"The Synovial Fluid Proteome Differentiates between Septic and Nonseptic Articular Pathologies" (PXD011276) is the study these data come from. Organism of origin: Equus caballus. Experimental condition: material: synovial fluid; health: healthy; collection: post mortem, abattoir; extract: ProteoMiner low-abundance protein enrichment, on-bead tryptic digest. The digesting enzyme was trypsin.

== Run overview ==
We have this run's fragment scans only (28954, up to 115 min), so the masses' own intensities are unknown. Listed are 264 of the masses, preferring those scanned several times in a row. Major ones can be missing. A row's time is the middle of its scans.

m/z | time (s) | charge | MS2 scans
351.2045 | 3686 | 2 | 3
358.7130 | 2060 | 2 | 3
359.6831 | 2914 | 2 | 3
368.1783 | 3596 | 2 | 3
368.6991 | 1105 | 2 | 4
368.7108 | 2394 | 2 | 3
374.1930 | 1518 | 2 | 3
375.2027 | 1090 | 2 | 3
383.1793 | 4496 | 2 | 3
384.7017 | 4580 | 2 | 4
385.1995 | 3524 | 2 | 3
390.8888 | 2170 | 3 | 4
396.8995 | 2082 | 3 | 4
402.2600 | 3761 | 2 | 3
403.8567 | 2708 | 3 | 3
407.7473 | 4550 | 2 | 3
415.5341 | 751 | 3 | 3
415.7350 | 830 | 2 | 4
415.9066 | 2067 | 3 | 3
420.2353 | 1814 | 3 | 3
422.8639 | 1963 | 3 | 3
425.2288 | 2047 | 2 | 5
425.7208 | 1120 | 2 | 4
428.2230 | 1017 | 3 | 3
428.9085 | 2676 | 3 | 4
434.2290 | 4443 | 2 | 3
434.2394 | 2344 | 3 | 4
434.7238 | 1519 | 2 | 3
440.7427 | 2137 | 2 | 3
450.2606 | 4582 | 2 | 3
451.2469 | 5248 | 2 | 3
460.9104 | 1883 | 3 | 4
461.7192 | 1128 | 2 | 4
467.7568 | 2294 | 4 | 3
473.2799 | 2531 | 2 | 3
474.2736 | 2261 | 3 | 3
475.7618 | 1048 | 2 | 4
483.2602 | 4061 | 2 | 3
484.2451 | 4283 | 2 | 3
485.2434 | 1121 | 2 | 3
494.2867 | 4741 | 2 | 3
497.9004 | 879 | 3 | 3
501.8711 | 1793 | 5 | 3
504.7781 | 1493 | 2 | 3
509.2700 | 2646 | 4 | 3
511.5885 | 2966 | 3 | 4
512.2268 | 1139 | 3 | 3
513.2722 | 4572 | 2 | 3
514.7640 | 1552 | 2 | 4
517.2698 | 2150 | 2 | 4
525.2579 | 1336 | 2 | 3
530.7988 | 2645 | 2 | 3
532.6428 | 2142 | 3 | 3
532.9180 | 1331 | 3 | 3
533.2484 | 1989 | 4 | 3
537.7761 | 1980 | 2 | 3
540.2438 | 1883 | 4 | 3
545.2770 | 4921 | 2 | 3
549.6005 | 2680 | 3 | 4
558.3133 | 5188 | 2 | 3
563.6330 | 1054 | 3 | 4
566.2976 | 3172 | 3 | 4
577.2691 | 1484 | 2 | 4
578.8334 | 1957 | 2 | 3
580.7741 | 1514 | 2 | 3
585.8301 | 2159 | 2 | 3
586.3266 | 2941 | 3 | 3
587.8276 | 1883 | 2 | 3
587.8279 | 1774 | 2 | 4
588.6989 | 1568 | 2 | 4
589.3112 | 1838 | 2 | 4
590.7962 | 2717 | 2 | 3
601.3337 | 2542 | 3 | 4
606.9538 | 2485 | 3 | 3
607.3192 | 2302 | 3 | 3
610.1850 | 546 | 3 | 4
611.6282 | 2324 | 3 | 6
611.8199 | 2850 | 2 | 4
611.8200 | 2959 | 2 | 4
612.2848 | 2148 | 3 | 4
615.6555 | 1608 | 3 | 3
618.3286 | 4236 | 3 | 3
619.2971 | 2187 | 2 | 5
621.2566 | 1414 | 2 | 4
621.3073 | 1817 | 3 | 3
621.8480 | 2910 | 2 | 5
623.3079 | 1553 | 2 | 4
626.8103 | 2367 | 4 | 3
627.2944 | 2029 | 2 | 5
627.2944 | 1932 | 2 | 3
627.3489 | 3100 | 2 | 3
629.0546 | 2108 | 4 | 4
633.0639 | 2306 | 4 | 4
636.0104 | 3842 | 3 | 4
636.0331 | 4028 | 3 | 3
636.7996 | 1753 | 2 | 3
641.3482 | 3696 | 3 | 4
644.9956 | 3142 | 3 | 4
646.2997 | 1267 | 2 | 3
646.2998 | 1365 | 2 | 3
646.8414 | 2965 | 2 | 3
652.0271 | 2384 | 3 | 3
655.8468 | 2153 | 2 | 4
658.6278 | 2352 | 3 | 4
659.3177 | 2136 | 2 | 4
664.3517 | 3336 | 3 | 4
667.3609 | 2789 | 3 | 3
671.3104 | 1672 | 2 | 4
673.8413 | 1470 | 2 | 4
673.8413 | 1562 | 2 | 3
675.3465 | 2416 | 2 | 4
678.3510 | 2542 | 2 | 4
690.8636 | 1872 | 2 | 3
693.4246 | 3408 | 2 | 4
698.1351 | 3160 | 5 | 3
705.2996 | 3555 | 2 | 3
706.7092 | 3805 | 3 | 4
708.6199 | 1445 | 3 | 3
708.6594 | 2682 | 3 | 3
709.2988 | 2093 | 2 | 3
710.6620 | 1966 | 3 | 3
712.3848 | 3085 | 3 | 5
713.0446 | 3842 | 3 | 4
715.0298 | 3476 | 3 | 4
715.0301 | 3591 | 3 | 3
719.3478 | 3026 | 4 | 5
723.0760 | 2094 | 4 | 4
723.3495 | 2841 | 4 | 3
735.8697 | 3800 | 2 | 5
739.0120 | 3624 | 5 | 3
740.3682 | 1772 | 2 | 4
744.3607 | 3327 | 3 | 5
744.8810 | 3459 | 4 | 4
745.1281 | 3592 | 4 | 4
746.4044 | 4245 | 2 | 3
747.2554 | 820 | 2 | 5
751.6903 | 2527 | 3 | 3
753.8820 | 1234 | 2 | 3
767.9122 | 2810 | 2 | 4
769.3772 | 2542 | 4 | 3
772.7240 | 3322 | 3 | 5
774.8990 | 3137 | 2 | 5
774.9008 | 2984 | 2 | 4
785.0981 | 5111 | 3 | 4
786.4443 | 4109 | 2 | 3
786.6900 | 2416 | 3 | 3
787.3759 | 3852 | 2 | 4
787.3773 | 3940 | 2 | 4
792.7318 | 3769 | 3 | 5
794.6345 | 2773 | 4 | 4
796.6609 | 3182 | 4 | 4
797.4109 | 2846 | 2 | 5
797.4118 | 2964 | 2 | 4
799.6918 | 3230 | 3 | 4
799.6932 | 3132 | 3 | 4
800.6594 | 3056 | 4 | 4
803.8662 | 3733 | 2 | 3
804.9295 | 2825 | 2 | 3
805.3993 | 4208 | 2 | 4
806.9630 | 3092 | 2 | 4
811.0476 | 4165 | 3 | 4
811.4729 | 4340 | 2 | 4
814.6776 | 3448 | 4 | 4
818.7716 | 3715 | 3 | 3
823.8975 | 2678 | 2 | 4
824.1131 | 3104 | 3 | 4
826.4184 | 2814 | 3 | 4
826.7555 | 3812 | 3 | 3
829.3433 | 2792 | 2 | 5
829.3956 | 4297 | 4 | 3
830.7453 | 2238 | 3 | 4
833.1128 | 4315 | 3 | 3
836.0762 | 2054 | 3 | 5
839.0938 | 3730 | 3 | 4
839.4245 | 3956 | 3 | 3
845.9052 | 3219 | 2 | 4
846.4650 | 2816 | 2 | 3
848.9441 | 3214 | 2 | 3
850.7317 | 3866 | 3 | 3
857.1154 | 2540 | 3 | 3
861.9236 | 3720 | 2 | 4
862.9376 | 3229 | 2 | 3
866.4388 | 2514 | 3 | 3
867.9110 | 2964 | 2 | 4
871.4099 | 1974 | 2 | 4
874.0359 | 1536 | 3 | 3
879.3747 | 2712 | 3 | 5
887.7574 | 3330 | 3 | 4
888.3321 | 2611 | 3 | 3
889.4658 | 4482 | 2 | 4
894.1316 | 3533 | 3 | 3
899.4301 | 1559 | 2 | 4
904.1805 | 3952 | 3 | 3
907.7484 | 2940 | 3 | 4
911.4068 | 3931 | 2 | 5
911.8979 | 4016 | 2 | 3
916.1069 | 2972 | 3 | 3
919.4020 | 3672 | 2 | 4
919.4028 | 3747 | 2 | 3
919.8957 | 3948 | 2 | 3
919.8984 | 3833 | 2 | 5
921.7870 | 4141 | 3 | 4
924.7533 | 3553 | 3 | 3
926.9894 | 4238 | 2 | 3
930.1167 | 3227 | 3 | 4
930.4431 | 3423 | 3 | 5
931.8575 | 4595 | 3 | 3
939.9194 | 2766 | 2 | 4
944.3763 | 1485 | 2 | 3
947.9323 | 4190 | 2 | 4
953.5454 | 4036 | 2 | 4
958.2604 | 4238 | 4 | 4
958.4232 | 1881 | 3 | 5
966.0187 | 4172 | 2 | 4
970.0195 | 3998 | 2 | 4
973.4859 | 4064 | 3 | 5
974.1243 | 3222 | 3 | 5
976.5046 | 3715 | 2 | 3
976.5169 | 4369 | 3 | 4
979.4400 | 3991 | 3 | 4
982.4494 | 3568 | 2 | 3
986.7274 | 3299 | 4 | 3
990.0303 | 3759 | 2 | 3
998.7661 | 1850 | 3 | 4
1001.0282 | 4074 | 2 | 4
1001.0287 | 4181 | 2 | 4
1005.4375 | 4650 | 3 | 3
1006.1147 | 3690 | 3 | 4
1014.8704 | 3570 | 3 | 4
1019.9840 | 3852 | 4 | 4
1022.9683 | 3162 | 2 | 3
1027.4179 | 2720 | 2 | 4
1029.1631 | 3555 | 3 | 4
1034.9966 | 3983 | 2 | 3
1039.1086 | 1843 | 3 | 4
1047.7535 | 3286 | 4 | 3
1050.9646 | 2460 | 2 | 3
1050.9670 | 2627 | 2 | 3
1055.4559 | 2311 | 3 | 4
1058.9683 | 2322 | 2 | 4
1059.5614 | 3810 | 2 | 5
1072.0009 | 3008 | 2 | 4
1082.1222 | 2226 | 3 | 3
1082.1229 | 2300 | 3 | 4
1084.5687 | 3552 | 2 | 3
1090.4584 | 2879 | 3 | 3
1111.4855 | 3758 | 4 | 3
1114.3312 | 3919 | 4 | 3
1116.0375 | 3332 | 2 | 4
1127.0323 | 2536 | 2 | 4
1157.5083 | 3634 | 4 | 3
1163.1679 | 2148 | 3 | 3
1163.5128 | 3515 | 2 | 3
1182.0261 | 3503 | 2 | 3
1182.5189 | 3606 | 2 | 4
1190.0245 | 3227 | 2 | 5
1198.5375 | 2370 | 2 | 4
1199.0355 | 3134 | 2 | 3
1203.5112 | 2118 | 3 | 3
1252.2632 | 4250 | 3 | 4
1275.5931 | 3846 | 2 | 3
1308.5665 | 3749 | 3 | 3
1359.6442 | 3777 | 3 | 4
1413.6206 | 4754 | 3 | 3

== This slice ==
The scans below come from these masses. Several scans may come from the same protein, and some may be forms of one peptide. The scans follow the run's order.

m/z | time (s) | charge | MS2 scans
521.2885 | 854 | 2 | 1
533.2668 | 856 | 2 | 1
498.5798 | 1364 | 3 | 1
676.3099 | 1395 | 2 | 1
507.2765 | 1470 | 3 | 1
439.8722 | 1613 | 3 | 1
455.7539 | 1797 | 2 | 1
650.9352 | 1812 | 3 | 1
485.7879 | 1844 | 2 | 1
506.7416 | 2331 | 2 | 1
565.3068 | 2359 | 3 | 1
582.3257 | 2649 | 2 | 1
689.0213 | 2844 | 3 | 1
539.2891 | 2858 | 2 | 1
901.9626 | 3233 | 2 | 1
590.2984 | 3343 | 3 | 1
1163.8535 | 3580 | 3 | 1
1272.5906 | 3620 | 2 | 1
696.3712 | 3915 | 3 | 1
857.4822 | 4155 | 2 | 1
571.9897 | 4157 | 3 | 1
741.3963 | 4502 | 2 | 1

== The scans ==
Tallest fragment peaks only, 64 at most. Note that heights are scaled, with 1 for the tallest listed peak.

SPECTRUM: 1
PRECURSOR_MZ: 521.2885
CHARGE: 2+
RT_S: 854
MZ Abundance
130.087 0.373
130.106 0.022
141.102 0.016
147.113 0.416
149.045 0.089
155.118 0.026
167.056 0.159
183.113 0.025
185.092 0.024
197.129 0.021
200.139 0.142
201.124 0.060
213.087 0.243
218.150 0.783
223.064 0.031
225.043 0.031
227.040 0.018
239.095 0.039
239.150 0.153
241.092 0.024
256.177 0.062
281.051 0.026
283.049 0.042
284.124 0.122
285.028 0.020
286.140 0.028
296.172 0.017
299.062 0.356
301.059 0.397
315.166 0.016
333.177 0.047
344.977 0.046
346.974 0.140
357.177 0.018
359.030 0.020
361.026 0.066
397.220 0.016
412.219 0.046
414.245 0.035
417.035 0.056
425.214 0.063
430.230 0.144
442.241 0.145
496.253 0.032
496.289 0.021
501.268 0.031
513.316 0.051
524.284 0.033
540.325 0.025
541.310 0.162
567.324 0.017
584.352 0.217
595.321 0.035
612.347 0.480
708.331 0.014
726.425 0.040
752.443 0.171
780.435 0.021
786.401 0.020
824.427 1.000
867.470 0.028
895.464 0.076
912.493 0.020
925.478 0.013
Candidate: VRGEVAPDAK, probability 0.99
Marked peaks: [(824.427, "b8"), (218.150, "y2"), (612.347, "b6"), (147.113, "y1"), (130.087, "y1-NH3"), (213.087, "PD internal"), (584.352, "a6"), (541.310, "b5"), (239.150, "b2-NH3"), (442.241, "b4"), (430.230, "y4"), (200.139, "y2-H2O"), (284.124, "APD internal"), (895.464, "b9"), (425.214, "b4-NH3"), (256.177, "b2"), (201.124, "y2-NH3"), (513.316, "a5"), (333.177, "y3"), (412.219, "y4-H2O"), (595.321, "b6-NH3"), (414.245, "a4"), (524.284, "b5-NH3"), (501.268, "y5"), (867.470, "a9"), (286.140, "GEV internal"), (185.092, "PD-CO internal"), (786.401, "y8"), (357.177, "GEVA internal"), (296.172, "b3-NH3"), (315.166, "y3-H2O"), (925.478, "y9-NH3")]

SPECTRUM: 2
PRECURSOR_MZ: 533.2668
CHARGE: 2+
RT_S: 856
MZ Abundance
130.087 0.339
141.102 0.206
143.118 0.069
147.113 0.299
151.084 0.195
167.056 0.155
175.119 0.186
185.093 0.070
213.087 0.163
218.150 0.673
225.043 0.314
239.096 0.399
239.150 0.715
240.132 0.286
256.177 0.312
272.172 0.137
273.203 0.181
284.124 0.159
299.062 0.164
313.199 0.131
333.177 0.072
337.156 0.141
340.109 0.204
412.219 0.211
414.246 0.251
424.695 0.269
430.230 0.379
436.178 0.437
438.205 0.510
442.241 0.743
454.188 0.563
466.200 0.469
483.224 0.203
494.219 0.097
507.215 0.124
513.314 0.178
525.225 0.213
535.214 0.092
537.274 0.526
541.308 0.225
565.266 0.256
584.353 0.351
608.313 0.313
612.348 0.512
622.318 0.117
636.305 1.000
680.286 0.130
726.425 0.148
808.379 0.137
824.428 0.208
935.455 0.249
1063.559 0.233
Against scan 1, the neutral mass is about 23.96 Da heavier. Recurring here: scan 1's b2, b4, b5, b6, y1 and y2. Moved by the same mass: scan 1's y4 to 454.188, y5 to 525.225.
Candidate: VRGEVAPDAK with an aluminium ion in place of three protons (+23.958 Da); the site is not settled, probability 0.90
Marked peaks: [(442.241, "b4"), (239.150, "b2-NH3"), (218.150, "y2"), (454.188, "y4"), (612.348, "b6"), (436.178, "y4-H2O"), (584.353, "a6"), (130.087, "y1-NH3"), (256.177, "b2"), (147.113, "y1"), (424.695, "b8 2+"), (414.246, "a4"), (541.308, "b5"), (525.225, "y5"), (340.109, "y3-NH3"), (513.314, "a5"), (313.199, "b3"), (507.215, "y5-H2O")]

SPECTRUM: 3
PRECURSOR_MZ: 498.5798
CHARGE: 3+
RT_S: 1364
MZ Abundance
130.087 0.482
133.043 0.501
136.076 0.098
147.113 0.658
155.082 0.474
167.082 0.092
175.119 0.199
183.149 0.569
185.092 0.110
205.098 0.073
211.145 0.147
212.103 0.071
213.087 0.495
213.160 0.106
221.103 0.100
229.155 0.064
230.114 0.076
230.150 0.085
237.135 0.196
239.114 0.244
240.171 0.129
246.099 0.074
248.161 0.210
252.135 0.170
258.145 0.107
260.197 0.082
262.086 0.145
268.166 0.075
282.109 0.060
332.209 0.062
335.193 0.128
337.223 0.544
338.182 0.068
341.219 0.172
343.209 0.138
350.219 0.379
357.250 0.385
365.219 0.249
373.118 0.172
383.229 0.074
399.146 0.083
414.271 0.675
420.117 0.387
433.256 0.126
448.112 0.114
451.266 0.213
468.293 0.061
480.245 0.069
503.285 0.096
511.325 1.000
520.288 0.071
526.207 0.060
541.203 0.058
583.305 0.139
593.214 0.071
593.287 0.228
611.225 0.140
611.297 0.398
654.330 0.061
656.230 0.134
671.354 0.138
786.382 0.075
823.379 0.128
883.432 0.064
Candidate: IVHTC(+57.02)PDC(+57.02)PGPIK, probability 0.99
Marked peaks: [(511.325, "y5"), (414.271, "y4"), (147.113, "y1"), (183.149, "PI-CO internal"), (133.043, "imm. C(cam)"), (213.087, "PD internal"), (130.087, "y1-NH3"), (155.082, "PG internal"), (611.297, "b5"), (357.250, "y3"), (350.219, "b3"), (365.219, "PGPI internal"), (239.114, "HT internal"), (593.287, "b5-H2O"), (451.266, "b4"), (237.135, "VH internal"), (373.118, "C(+57.02)PD internal"), (252.135, "PGP internal"), (211.145, "PI internal"), (262.086, "TC(+57.02) internal"), (583.305, "a5"), (671.354, "y6"), (823.379, "b7"), (433.256, "b4-H2O"), (185.092, "PD-CO internal"), (213.160, "b2"), (221.103, "HT-H2O internal"), (399.146, "HTC(+57.02) internal"), (260.197, "y2"), (268.166, "GPI internal"), (786.382, "y7"), (338.182, "VHT internal"), (883.432, "y8"), (332.209, "b3-H2O"), (654.330, "y6-NH3")]

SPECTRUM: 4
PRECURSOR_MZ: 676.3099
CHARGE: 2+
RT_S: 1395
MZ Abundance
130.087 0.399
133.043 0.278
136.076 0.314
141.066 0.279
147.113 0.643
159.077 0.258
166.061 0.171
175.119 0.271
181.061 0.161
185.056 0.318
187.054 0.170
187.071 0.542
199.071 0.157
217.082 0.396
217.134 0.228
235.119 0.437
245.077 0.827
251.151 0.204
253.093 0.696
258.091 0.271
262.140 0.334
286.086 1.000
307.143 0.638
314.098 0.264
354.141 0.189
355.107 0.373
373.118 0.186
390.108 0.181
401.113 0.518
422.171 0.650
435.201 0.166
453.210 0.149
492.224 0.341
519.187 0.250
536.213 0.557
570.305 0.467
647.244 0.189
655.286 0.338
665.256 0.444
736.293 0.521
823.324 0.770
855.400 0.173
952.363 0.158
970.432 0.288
Candidate: FPHDTVYGQC(+57.02)K, probability 0.99
Marked peaks: [(147.113, "y1"), (307.143, "y2"), (130.087, "y1-NH3"), (492.224, "y4"), (655.286, "y5"), (136.076, "imm. Y"), (970.432, "y8"), (133.043, "imm. C(cam)"), (217.134, "a2"), (354.141, "HDT internal"), (855.400, "y7"), (435.201, "y3"), (453.210, "HDTV internal")]

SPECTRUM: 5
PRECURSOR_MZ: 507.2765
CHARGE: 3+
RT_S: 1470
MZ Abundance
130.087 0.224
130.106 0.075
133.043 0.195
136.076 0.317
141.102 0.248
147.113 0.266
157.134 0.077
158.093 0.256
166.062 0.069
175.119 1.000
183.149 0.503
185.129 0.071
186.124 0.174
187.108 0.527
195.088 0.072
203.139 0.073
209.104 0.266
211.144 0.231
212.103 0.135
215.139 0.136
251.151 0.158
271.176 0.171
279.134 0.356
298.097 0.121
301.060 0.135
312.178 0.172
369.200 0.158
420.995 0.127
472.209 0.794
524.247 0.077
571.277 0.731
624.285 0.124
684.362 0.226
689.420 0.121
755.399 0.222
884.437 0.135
Candidate: KLHASVEALVC(+57.02)HR, probability 0.99
Marked peaks: [(175.119, "y1"), (472.209, "y3"), (571.277, "y4"), (187.108, "SV internal"), (209.104, "HA internal"), (158.093, "y1-NH3"), (684.362, "y5"), (755.399, "y6"), (133.043, "imm. C(cam)"), (312.178, "y2"), (251.151, "LH internal"), (884.437, "y7"), (298.097, "C(+57.02)H internal"), (157.134, "AL-CO internal"), (185.129, "AL internal")]

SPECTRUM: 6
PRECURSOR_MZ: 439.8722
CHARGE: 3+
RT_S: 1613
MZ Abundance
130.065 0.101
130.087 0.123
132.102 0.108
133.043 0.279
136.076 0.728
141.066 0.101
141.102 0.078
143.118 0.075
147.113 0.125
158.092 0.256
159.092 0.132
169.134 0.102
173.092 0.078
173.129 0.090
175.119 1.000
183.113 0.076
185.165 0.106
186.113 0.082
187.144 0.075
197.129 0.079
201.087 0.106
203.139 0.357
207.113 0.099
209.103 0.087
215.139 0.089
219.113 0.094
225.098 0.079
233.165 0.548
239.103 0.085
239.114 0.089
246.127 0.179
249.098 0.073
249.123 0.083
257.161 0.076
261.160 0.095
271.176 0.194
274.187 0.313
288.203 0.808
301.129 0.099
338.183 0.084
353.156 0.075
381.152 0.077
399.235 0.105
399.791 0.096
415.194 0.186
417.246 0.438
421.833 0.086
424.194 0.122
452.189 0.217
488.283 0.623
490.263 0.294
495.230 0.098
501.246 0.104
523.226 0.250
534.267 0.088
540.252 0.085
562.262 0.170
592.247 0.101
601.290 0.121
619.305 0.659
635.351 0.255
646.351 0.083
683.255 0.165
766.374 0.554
Candidate: GGEHAAC(+57.02)FAELR, probability 0.99
Marked peaks: [(175.119, "y1"), (288.203, "y2"), (488.283, "y4"), (417.246, "y3"), (133.043, "imm. C(cam)"), (158.092, "y1-NH3"), (635.351, "y5"), (523.226, "b6"), (452.189, "b5"), (271.176, "y2-NH3"), (683.255, "b7"), (424.194, "a5"), (399.235, "y3-H2O"), (495.230, "a6"), (381.152, "b4"), (353.156, "a4")]

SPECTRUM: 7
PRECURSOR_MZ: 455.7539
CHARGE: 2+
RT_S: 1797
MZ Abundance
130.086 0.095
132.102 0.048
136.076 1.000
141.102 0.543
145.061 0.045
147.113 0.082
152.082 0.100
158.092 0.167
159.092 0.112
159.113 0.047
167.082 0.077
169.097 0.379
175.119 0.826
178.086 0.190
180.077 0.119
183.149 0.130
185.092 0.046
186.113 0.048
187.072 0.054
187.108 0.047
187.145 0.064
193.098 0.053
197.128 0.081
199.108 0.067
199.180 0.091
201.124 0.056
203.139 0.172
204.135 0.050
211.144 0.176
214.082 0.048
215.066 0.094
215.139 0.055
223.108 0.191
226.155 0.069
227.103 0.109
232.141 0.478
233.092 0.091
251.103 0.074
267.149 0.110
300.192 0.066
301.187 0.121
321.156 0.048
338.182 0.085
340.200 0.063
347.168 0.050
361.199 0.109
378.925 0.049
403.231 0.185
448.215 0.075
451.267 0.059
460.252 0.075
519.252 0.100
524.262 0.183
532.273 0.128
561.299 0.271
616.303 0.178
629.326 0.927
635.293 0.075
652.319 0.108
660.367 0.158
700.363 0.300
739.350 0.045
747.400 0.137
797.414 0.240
Candidate: IPAPELDR, probability 0.99
Marked peaks: [(629.326, "y5"), (175.119, "y1"), (700.363, "y6"), (797.414, "y7"), (403.231, "y3"), (211.144, "b2"), (158.092, "y1-NH3"), (183.149, "a2"), (532.273, "y4")]

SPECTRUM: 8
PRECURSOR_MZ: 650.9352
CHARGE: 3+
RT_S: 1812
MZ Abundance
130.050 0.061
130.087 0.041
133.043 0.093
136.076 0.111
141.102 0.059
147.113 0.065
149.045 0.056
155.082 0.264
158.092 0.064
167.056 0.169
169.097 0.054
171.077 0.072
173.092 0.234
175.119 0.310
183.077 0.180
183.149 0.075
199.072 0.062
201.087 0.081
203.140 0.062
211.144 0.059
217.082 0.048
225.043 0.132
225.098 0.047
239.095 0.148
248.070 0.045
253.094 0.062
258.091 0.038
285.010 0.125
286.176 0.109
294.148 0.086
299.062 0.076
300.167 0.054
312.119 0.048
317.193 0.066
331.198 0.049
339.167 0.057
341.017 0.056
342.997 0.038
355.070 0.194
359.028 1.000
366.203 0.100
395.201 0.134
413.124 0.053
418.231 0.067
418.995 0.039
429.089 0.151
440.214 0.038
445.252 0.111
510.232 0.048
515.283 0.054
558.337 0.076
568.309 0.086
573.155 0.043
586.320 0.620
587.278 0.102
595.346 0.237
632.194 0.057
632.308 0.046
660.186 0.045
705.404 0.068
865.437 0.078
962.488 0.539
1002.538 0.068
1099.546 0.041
Candidate: EAESC(+57.02)C(+57.02)DHPC(+57.02)FLQAAR, probability 0.99
Marked peaks: [(962.488, "y8"), (175.119, "y1"), (173.092, "a2"), (183.077, "b2-H2O"), (445.252, "y4"), (133.043, "imm. C(cam)"), (201.087, "b2"), (865.437, "y7"), (558.337, "y5"), (705.404, "y6"), (317.193, "y3"), (158.092, "y1-NH3"), (300.167, "y3-NH3"), (413.124, "C(+57.02)DH internal"), (312.119, "b3-H2O"), (573.155, "C(+57.02)C(+57.02)DH internal"), (1099.546, "y9")]

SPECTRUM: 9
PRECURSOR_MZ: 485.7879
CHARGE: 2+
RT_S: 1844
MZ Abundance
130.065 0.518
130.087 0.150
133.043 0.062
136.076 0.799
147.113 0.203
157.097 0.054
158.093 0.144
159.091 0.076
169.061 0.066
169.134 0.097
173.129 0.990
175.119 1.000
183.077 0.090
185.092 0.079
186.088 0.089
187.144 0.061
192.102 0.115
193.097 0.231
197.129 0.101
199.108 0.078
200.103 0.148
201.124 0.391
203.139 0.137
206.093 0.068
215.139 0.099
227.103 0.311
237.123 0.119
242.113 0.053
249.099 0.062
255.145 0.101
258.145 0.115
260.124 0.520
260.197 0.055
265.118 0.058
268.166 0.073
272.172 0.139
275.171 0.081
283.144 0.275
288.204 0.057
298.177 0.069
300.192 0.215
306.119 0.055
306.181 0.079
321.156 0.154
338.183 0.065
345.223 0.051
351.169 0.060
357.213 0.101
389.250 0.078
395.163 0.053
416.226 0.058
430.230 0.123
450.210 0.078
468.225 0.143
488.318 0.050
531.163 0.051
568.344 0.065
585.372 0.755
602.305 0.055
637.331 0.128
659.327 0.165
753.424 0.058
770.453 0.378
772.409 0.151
Candidate: SLGQPVTLR, probability 0.99
Marked peaks: [(175.119, "y1"), (173.129, "a2"), (585.372, "y5"), (201.124, "b2"), (770.453, "y7"), (158.093, "y1-NH3"), (258.145, "b3"), (389.250, "y3"), (298.177, "PVT internal"), (568.344, "y5-NH3"), (753.424, "y7-NH3"), (288.204, "y2"), (488.318, "y4")]

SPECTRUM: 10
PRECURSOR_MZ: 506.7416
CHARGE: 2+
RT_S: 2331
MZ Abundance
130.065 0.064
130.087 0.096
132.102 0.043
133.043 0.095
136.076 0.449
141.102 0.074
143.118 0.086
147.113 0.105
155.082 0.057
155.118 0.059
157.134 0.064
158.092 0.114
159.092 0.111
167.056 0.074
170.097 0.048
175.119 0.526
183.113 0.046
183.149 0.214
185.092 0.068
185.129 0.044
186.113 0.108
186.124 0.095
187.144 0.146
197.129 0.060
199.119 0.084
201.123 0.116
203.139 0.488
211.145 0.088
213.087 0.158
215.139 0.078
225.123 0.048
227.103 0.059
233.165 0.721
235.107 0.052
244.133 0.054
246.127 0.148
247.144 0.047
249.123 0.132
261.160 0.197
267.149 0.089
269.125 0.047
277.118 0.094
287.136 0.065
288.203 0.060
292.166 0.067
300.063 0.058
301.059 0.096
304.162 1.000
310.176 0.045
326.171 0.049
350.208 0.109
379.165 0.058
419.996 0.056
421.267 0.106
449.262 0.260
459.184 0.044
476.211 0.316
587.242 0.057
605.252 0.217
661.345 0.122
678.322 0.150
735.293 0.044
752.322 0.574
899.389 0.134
Candidate: LFFEGDER, probability 0.99
Marked peaks: [(304.162, "y2"), (233.165, "a2"), (752.322, "y6"), (175.119, "y1"), (476.211, "y4"), (605.252, "y5"), (261.160, "b2"), (899.389, "y7"), (249.123, "FE-CO internal"), (158.092, "y1-NH3"), (277.118, "FE internal"), (287.136, "y2-NH3"), (587.242, "y5-H2O"), (459.184, "y4-NH3"), (735.293, "y6-NH3")]

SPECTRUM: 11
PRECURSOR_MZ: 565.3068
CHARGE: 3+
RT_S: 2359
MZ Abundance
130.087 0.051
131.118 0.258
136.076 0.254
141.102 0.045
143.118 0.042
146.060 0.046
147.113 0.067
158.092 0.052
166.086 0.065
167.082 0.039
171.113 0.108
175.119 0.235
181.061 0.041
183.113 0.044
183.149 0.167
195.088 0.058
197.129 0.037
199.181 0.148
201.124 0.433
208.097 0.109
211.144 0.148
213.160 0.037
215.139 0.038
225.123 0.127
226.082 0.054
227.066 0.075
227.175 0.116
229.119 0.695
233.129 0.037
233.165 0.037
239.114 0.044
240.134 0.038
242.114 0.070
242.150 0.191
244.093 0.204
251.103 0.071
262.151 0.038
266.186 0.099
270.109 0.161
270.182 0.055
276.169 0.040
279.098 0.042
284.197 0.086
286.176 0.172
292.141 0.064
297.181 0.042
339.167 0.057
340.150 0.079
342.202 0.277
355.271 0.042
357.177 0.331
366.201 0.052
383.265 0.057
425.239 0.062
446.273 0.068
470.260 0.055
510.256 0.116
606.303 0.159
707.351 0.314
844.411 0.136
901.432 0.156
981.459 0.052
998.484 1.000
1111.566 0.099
Candidate: IQDLLLPGHTC(+57.02)ALSR, probability 0.99
Marked peaks: [(998.484, "y9"), (357.177, "b3"), (707.351, "y6"), (342.202, "DLL internal"), (175.119, "y1"), (242.150, "b2"), (606.303, "y5"), (901.432, "y8"), (844.411, "y7"), (225.123, "b2-NH3"), (1111.566, "y10"), (340.150, "b3-NH3"), (446.273, "y4"), (292.141, "PGH internal"), (339.167, "b3-H2O"), (470.260, "b4"), (981.459, "y9-NH3"), (158.092, "y1-NH3"), (262.151, "y2")]

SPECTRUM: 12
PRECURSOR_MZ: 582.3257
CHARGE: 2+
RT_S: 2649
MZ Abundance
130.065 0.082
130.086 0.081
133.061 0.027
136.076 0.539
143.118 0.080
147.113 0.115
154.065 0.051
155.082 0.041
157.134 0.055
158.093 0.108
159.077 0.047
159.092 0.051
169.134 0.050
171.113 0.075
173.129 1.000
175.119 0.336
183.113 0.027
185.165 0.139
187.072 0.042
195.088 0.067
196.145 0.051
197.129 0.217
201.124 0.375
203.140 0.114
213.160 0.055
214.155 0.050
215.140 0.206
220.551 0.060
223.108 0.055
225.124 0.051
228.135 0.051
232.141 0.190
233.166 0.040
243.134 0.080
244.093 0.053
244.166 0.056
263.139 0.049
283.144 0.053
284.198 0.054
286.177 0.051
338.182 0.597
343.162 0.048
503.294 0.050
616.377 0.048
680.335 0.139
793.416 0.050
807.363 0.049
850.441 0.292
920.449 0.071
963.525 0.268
Candidate: TVLGLVQDYR, probability 0.99
Marked peaks: [(173.129, "a2"), (338.182, "y2"), (136.076, "imm. Y"), (201.124, "b2"), (175.119, "y1"), (850.441, "y7"), (963.525, "y8"), (185.165, "VL-CO internal"), (680.335, "y5"), (158.093, "y1-NH3"), (143.118, "LG-CO internal"), (171.113, "LG internal"), (213.160, "VL internal"), (284.198, "LGL internal"), (244.093, "QD internal"), (228.135, "VQ internal"), (793.416, "y6"), (343.162, "VQD internal"), (183.113, "b2-H2O")]

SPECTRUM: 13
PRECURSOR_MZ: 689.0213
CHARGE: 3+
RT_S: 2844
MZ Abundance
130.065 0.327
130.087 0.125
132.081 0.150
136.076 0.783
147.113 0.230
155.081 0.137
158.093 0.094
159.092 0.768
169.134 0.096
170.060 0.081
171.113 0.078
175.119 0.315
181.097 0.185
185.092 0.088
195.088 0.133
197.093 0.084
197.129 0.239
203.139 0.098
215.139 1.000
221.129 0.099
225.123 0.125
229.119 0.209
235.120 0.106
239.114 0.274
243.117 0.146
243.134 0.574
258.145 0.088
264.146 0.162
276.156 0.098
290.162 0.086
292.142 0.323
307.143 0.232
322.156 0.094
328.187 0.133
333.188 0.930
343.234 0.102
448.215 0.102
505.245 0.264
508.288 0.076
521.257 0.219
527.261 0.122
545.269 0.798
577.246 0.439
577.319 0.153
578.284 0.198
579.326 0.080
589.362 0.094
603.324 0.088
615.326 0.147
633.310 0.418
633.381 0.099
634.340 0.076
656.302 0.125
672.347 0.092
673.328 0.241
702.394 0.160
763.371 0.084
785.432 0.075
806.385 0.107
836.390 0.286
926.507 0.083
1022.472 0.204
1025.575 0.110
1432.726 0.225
Candidate: ELVPGHPTLVWYQPDGTR, probability 0.99
Marked peaks: [(215.139, "a2"), (333.188, "y3"), (545.269, "y5"), (136.076, "imm. Y"), (159.092, "imm. W"), (243.134, "b2"), (292.142, "PGH internal"), (175.119, "y1"), (836.390, "y7"), (673.328, "y6"), (197.129, "VP internal"), (1432.726, "y12"), (1022.472, "y8"), (155.081, "PG internal"), (195.088, "GH internal"), (225.123, "b2-H2O"), (656.302, "y6-NH3"), (527.261, "y5-H2O"), (1025.575, "b10-H2O"), (235.120, "HP internal"), (448.215, "y4"), (169.134, "VP-CO internal"), (158.093, "y1-NH3"), (603.324, "PGHPTL internal"), (926.507, "b9-H2O")]

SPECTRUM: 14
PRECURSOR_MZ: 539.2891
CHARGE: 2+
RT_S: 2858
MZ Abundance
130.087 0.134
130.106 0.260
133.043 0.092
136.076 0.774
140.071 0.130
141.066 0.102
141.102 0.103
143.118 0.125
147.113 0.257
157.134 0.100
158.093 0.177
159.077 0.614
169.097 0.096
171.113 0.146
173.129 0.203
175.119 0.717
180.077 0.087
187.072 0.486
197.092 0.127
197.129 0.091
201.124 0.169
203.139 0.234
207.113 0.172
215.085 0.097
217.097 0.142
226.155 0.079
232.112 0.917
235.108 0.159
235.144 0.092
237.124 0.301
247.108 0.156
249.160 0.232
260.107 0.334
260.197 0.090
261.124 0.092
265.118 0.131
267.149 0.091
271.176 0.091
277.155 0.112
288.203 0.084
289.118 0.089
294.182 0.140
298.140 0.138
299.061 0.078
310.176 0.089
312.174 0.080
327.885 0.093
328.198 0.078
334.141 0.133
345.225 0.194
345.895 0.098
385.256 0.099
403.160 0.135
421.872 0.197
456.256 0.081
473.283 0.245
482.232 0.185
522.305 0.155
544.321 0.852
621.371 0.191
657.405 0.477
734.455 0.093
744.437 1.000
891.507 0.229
Candidate: DAFSLAQGLR, probability 0.99
Marked peaks: [(744.437, "y7"), (544.321, "y5"), (175.119, "y1"), (159.077, "a2"), (187.072, "b2"), (657.405, "y6"), (473.283, "y4"), (891.507, "y8"), (173.129, "SL-CO internal"), (345.225, "y3"), (158.093, "y1-NH3"), (207.113, "FS-CO internal"), (201.124, "SL internal"), (235.108, "FS internal"), (171.113, "GL internal"), (217.097, "FS-H2O internal"), (403.160, "b4-H2O"), (334.141, "b3"), (143.118, "GL-CO internal"), (271.176, "y2-NH3"), (288.203, "y2"), (456.256, "y4-NH3"), (328.198, "y3-NH3")]

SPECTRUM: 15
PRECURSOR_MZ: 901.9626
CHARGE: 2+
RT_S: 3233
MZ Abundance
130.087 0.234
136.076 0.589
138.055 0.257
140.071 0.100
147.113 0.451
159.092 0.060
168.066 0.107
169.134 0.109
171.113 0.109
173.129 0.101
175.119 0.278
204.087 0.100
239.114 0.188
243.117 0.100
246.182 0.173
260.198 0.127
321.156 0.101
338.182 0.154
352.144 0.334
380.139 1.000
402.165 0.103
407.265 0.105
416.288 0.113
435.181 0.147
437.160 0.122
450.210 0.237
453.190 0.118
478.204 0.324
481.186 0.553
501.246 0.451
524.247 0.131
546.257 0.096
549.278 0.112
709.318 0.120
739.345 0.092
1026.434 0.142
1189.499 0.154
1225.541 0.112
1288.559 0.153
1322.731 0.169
Candidate: C(+39.99)VHTPVEGYYVVAVVK, probability 0.70
Marked peaks: [(380.139, "b3"), (136.076, "imm. Y"), (481.186, "b4"), (147.113, "y1"), (352.144, "a3"), (130.087, "y1-NH3"), (239.114, "HT internal"), (246.182, "y2"), (1322.731, "y12"), (338.182, "VHT internal"), (1189.499, "b10"), (1288.559, "b11"), (1026.434, "b9"), (709.318, "PVEGYY internal"), (453.190, "a4"), (416.288, "y4"), (171.113, "VA internal"), (546.257, "PVEGY internal")]

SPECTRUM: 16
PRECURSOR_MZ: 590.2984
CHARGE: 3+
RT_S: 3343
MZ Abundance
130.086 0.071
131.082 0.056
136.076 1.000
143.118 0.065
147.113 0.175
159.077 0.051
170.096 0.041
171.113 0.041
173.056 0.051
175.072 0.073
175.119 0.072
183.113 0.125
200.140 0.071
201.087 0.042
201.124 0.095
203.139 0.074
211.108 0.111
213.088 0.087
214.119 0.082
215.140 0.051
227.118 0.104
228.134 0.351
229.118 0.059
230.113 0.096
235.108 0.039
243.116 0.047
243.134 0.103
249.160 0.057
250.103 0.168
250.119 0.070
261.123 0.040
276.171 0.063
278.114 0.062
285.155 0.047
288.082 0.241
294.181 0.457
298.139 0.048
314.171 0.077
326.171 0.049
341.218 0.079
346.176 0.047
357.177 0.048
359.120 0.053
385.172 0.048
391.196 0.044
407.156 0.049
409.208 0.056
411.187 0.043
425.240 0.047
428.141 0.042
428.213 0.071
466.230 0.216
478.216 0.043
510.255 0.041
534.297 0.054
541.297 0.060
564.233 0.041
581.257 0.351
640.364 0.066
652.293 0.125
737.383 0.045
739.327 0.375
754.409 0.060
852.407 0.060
Candidate: LNLEAVNYLSAN(+0.98)GDFK, probability 0.99
Marked peaks: [(136.076, "imm. Y"), (294.181, "y2"), (739.327, "y7"), (228.134, "b2"), (581.257, "y5"), (288.082, "N(+0.98)GD internal"), (466.230, "y4"), (147.113, "y1"), (183.113, "LS-H2O internal"), (652.293, "y6"), (211.108, "b2-NH3"), (243.134, "LE internal"), (201.124, "LS internal"), (214.119, "VN internal"), (341.218, "b3"), (314.171, "LEA internal"), (130.086, "y1-NH3"), (200.140, "a2"), (428.213, "NLEA internal"), (250.119, "NY-CO internal"), (640.364, "b6"), (143.118, "AV-CO internal"), (276.171, "y2-H2O"), (278.114, "NY internal"), (754.409, "b7"), (852.407, "y8"), (541.297, "b5"), (409.208, "y3"), (131.082, "SA-CO internal"), (359.120, "AN(+0.98)GD internal"), (173.056, "N(+0.98)G internal"), (159.077, "SA internal"), (215.140, "LE-CO internal"), (357.177, "NLE internal"), (285.155, "AVN internal"), (737.383, "b7-NH3"), (391.196, "y3-H2O"), (201.087, "EA internal"), (564.233, "y5-NH3"), (171.113, "AV internal")]

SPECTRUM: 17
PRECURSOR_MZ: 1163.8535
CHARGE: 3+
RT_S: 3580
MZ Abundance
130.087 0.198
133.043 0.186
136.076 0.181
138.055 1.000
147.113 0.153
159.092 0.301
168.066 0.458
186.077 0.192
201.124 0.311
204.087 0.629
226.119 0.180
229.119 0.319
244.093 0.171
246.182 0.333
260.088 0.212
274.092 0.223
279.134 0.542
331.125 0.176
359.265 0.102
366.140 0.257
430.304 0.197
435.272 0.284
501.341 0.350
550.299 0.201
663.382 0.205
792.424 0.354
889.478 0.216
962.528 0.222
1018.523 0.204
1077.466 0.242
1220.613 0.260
Candidate: TKC(+57.02)DEWSAVSGDALEC(+57.02)TTEETTEDC(+57.02)IAAIVK, probability 0.90
Marked peaks: [(501.341, "y5"), (246.182, "y2"), (159.092, "imm. W"), (1220.613, "y11"), (1077.466, "b9"), (889.478, "y8"), (260.088, "SGD internal"), (1018.523, "y9"), (130.087, "y1-NH3"), (430.304, "y4"), (133.043, "imm. C(cam)"), (331.125, "SGDA internal"), (244.093, "GDA internal"), (147.113, "y1"), (359.265, "y3")]

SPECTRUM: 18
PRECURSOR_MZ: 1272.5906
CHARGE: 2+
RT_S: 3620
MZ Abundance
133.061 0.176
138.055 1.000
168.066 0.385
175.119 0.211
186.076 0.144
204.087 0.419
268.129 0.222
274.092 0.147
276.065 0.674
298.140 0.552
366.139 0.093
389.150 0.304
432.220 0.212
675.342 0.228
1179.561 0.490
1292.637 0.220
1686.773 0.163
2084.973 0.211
Candidate: DC(+57.02)LAPSTLC(+57.02)SFISSSSGVSGVGAER, probability 0.90
Marked peaks: [(276.065, "b2"), (1179.561, "y13"), (389.150, "b3"), (675.342, "y7"), (1292.637, "y14"), (432.220, "y4"), (175.119, "y1"), (1686.773, "y17")]

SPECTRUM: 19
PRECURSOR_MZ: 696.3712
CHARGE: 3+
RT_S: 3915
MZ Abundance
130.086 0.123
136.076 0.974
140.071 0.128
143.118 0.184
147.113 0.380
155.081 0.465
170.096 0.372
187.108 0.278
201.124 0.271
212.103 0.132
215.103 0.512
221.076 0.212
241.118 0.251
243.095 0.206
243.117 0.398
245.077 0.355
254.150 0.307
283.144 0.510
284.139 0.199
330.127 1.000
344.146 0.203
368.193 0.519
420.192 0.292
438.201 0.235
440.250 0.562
Candidate: not identified

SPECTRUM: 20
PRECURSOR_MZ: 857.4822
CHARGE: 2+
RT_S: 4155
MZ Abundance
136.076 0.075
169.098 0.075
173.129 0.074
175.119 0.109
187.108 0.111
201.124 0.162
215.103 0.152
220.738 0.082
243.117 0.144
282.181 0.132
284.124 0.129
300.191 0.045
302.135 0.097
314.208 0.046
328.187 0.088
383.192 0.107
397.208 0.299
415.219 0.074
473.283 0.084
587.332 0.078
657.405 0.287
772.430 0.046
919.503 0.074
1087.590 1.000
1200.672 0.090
Candidate: VDVSLLPAFDAIGQLR, probability 0.95
Marked peaks: [(1087.590, "y10"), (657.405, "y6"), (201.124, "SL internal"), (215.103, "b2"), (282.181, "LPA internal"), (284.124, "DVS-H2O internal"), (187.108, "a2"), (175.119, "y1"), (383.192, "b4-H2O"), (302.135, "DVS internal"), (1200.672, "y11"), (473.283, "y4"), (169.098, "PA internal"), (173.129, "SL-CO internal"), (919.503, "y8"), (415.219, "DVSL internal"), (314.208, "SLL internal"), (772.430, "y7"), (300.191, "VSL internal")]

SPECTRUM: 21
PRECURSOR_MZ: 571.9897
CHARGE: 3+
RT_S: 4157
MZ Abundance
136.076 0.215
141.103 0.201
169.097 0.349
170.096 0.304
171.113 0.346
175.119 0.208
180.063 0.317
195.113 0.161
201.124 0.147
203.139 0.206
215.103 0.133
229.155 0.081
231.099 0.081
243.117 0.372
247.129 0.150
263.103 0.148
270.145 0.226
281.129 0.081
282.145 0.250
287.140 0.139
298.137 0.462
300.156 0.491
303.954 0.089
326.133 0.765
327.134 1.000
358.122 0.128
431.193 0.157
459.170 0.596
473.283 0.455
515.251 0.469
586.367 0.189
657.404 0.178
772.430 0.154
Same neutral mass as scan 20, in a different charge state and at about the same time. Recurring here: scan 20's b2, y1, y4, y6 and y7.
Candidate: VDVSLLPAFDAIGQLR, probability 0.90
Marked peaks: [(473.283, "y4"), (175.119, "y1"), (586.367, "y5"), (657.404, "y6"), (772.430, "y7"), (215.103, "b2")]

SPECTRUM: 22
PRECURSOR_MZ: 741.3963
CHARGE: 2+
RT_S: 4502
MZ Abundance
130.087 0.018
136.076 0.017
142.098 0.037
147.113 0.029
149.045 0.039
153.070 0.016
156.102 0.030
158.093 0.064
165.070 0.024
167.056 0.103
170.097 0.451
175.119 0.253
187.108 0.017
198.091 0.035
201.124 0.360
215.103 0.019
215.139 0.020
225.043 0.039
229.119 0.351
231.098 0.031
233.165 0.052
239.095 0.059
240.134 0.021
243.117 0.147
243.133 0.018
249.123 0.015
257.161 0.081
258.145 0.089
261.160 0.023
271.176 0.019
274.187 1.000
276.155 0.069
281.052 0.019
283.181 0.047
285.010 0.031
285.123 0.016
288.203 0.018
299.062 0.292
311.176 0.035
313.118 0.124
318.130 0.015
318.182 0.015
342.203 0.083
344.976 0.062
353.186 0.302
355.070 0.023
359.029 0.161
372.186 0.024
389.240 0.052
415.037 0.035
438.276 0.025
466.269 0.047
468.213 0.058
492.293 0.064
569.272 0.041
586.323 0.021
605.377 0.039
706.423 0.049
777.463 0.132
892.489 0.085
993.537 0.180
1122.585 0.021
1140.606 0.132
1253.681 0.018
Candidate: DLLFTDATLGFLR, probability 0.90
Marked peaks: [(201.124, "a2"), (229.119, "b2"), (175.119, "y1"), (993.537, "y9"), (777.463, "y7"), (1140.606, "y10"), (892.489, "y8"), (342.203, "b3"), (158.093, "y1-NH3"), (492.293, "y4"), (706.423, "y6"), (605.377, "y5"), (1122.585, "y10-H2O"), (271.176, "y2-NH3"), (288.203, "y2"), (1253.681, "y11"), (318.182, "LGF internal")]

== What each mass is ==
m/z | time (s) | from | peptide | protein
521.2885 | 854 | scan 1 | VRGEVAPDAK | Galectin (A0A9L0RP68)
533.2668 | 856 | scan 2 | VRGEVAPDAK, carrying an aluminium ion in place of three protons (+23.958 Da) at an undetermined site | Galectin (A0A9L0RP68)
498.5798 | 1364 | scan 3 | IVHTC(+57.02)PDC(+57.02)PGPIK | FETUB
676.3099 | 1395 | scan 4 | FPHDTVYGQC(+57.02)K | FETUB
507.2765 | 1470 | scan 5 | KLHASVEALVC(+57.02)HR | SNX2
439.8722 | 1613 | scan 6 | GGEHAAC(+57.02)FAELR | OAS3
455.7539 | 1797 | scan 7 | IPAPELDR | OAS3
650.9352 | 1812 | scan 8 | EAESC(+57.02)C(+57.02)DHPC(+57.02)FLQAAR | OAS3
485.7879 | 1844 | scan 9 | SLGQPVTLR | LIPE
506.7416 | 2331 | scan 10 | LFFEGDER | LIPE
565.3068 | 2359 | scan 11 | IQDLLLPGHTC(+57.02)ALSR | ADAM15
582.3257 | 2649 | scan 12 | TVLGLVQDYR | OAS3
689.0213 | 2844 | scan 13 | ELVPGHPTLVWYQPDGTR | ADAM15
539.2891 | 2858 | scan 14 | DAFSLAQGLR | OAS3
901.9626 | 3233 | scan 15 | C(+39.99)VHTPVEGYYVVAVVK (uncertain) | Transferrin (F6PKE1), if the peptide is right
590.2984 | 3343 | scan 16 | LNLEAVNYLSAN(+0.98)GDFK | Galectin (A0A9L0RP68)
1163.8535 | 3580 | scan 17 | TKC(+57.02)DEWSAVSGDALEC(+57.02)TTEETTEDC(+57.02)IAAIVK | Transferrin (F6PKE1)
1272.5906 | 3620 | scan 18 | DC(+57.02)LAPSTLC(+57.02)SFISSSSGVSGVGAER | CAMK1D
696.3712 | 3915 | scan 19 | no label | -
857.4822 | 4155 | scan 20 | VDVSLLPAFDAIGQLR | OAS3
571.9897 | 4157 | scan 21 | VDVSLLPAFDAIGQLR | OAS3
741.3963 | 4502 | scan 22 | DLLFTDATLGFLR | Transferrin (F6PKE1)

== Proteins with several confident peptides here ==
- Scans 1, 2 and 16: 2 peptides of Galectin (A0A9L0RP68). These scans cover residues 20-29 and 113-128 of its 149 residues.
- Scans 3 and 4: 2 peptides of Fetuin B (FETUB, F6RRV1). These scans cover residues 113-123 and 151-163 of its 371 residues.
- Scans 6, 7, 8, 12, 14, 20 and 21: 6 peptides of 2'-5'-oligoadenylate synthase 3 (OAS3, A0A3Q2HTX9). These scans cover residues 179-190, 246-265, 321-336, 413-420 and 543-558 of its 1089 residues.
- Scans 9 and 10: 2 peptides of Hormone-sensitive lipase (LIPE, A0A5F5PSX1). These scans cover residues 460-467 and 1027-1035 of its 1081 residues.
- Scans 11 and 13: 2 peptides of ADAM metallopeptidase domain 15 (ADAM15, A0A5F5PT72). These scans cover residues 86-103 and 166-180 of its 855 residues.
- Scans 17 and 22: 2 peptides of Transferrin (TF, F6PKE1). These scans cover residues 267-279 and 322-352 of its 656 residues. Scan 15 may belong here too.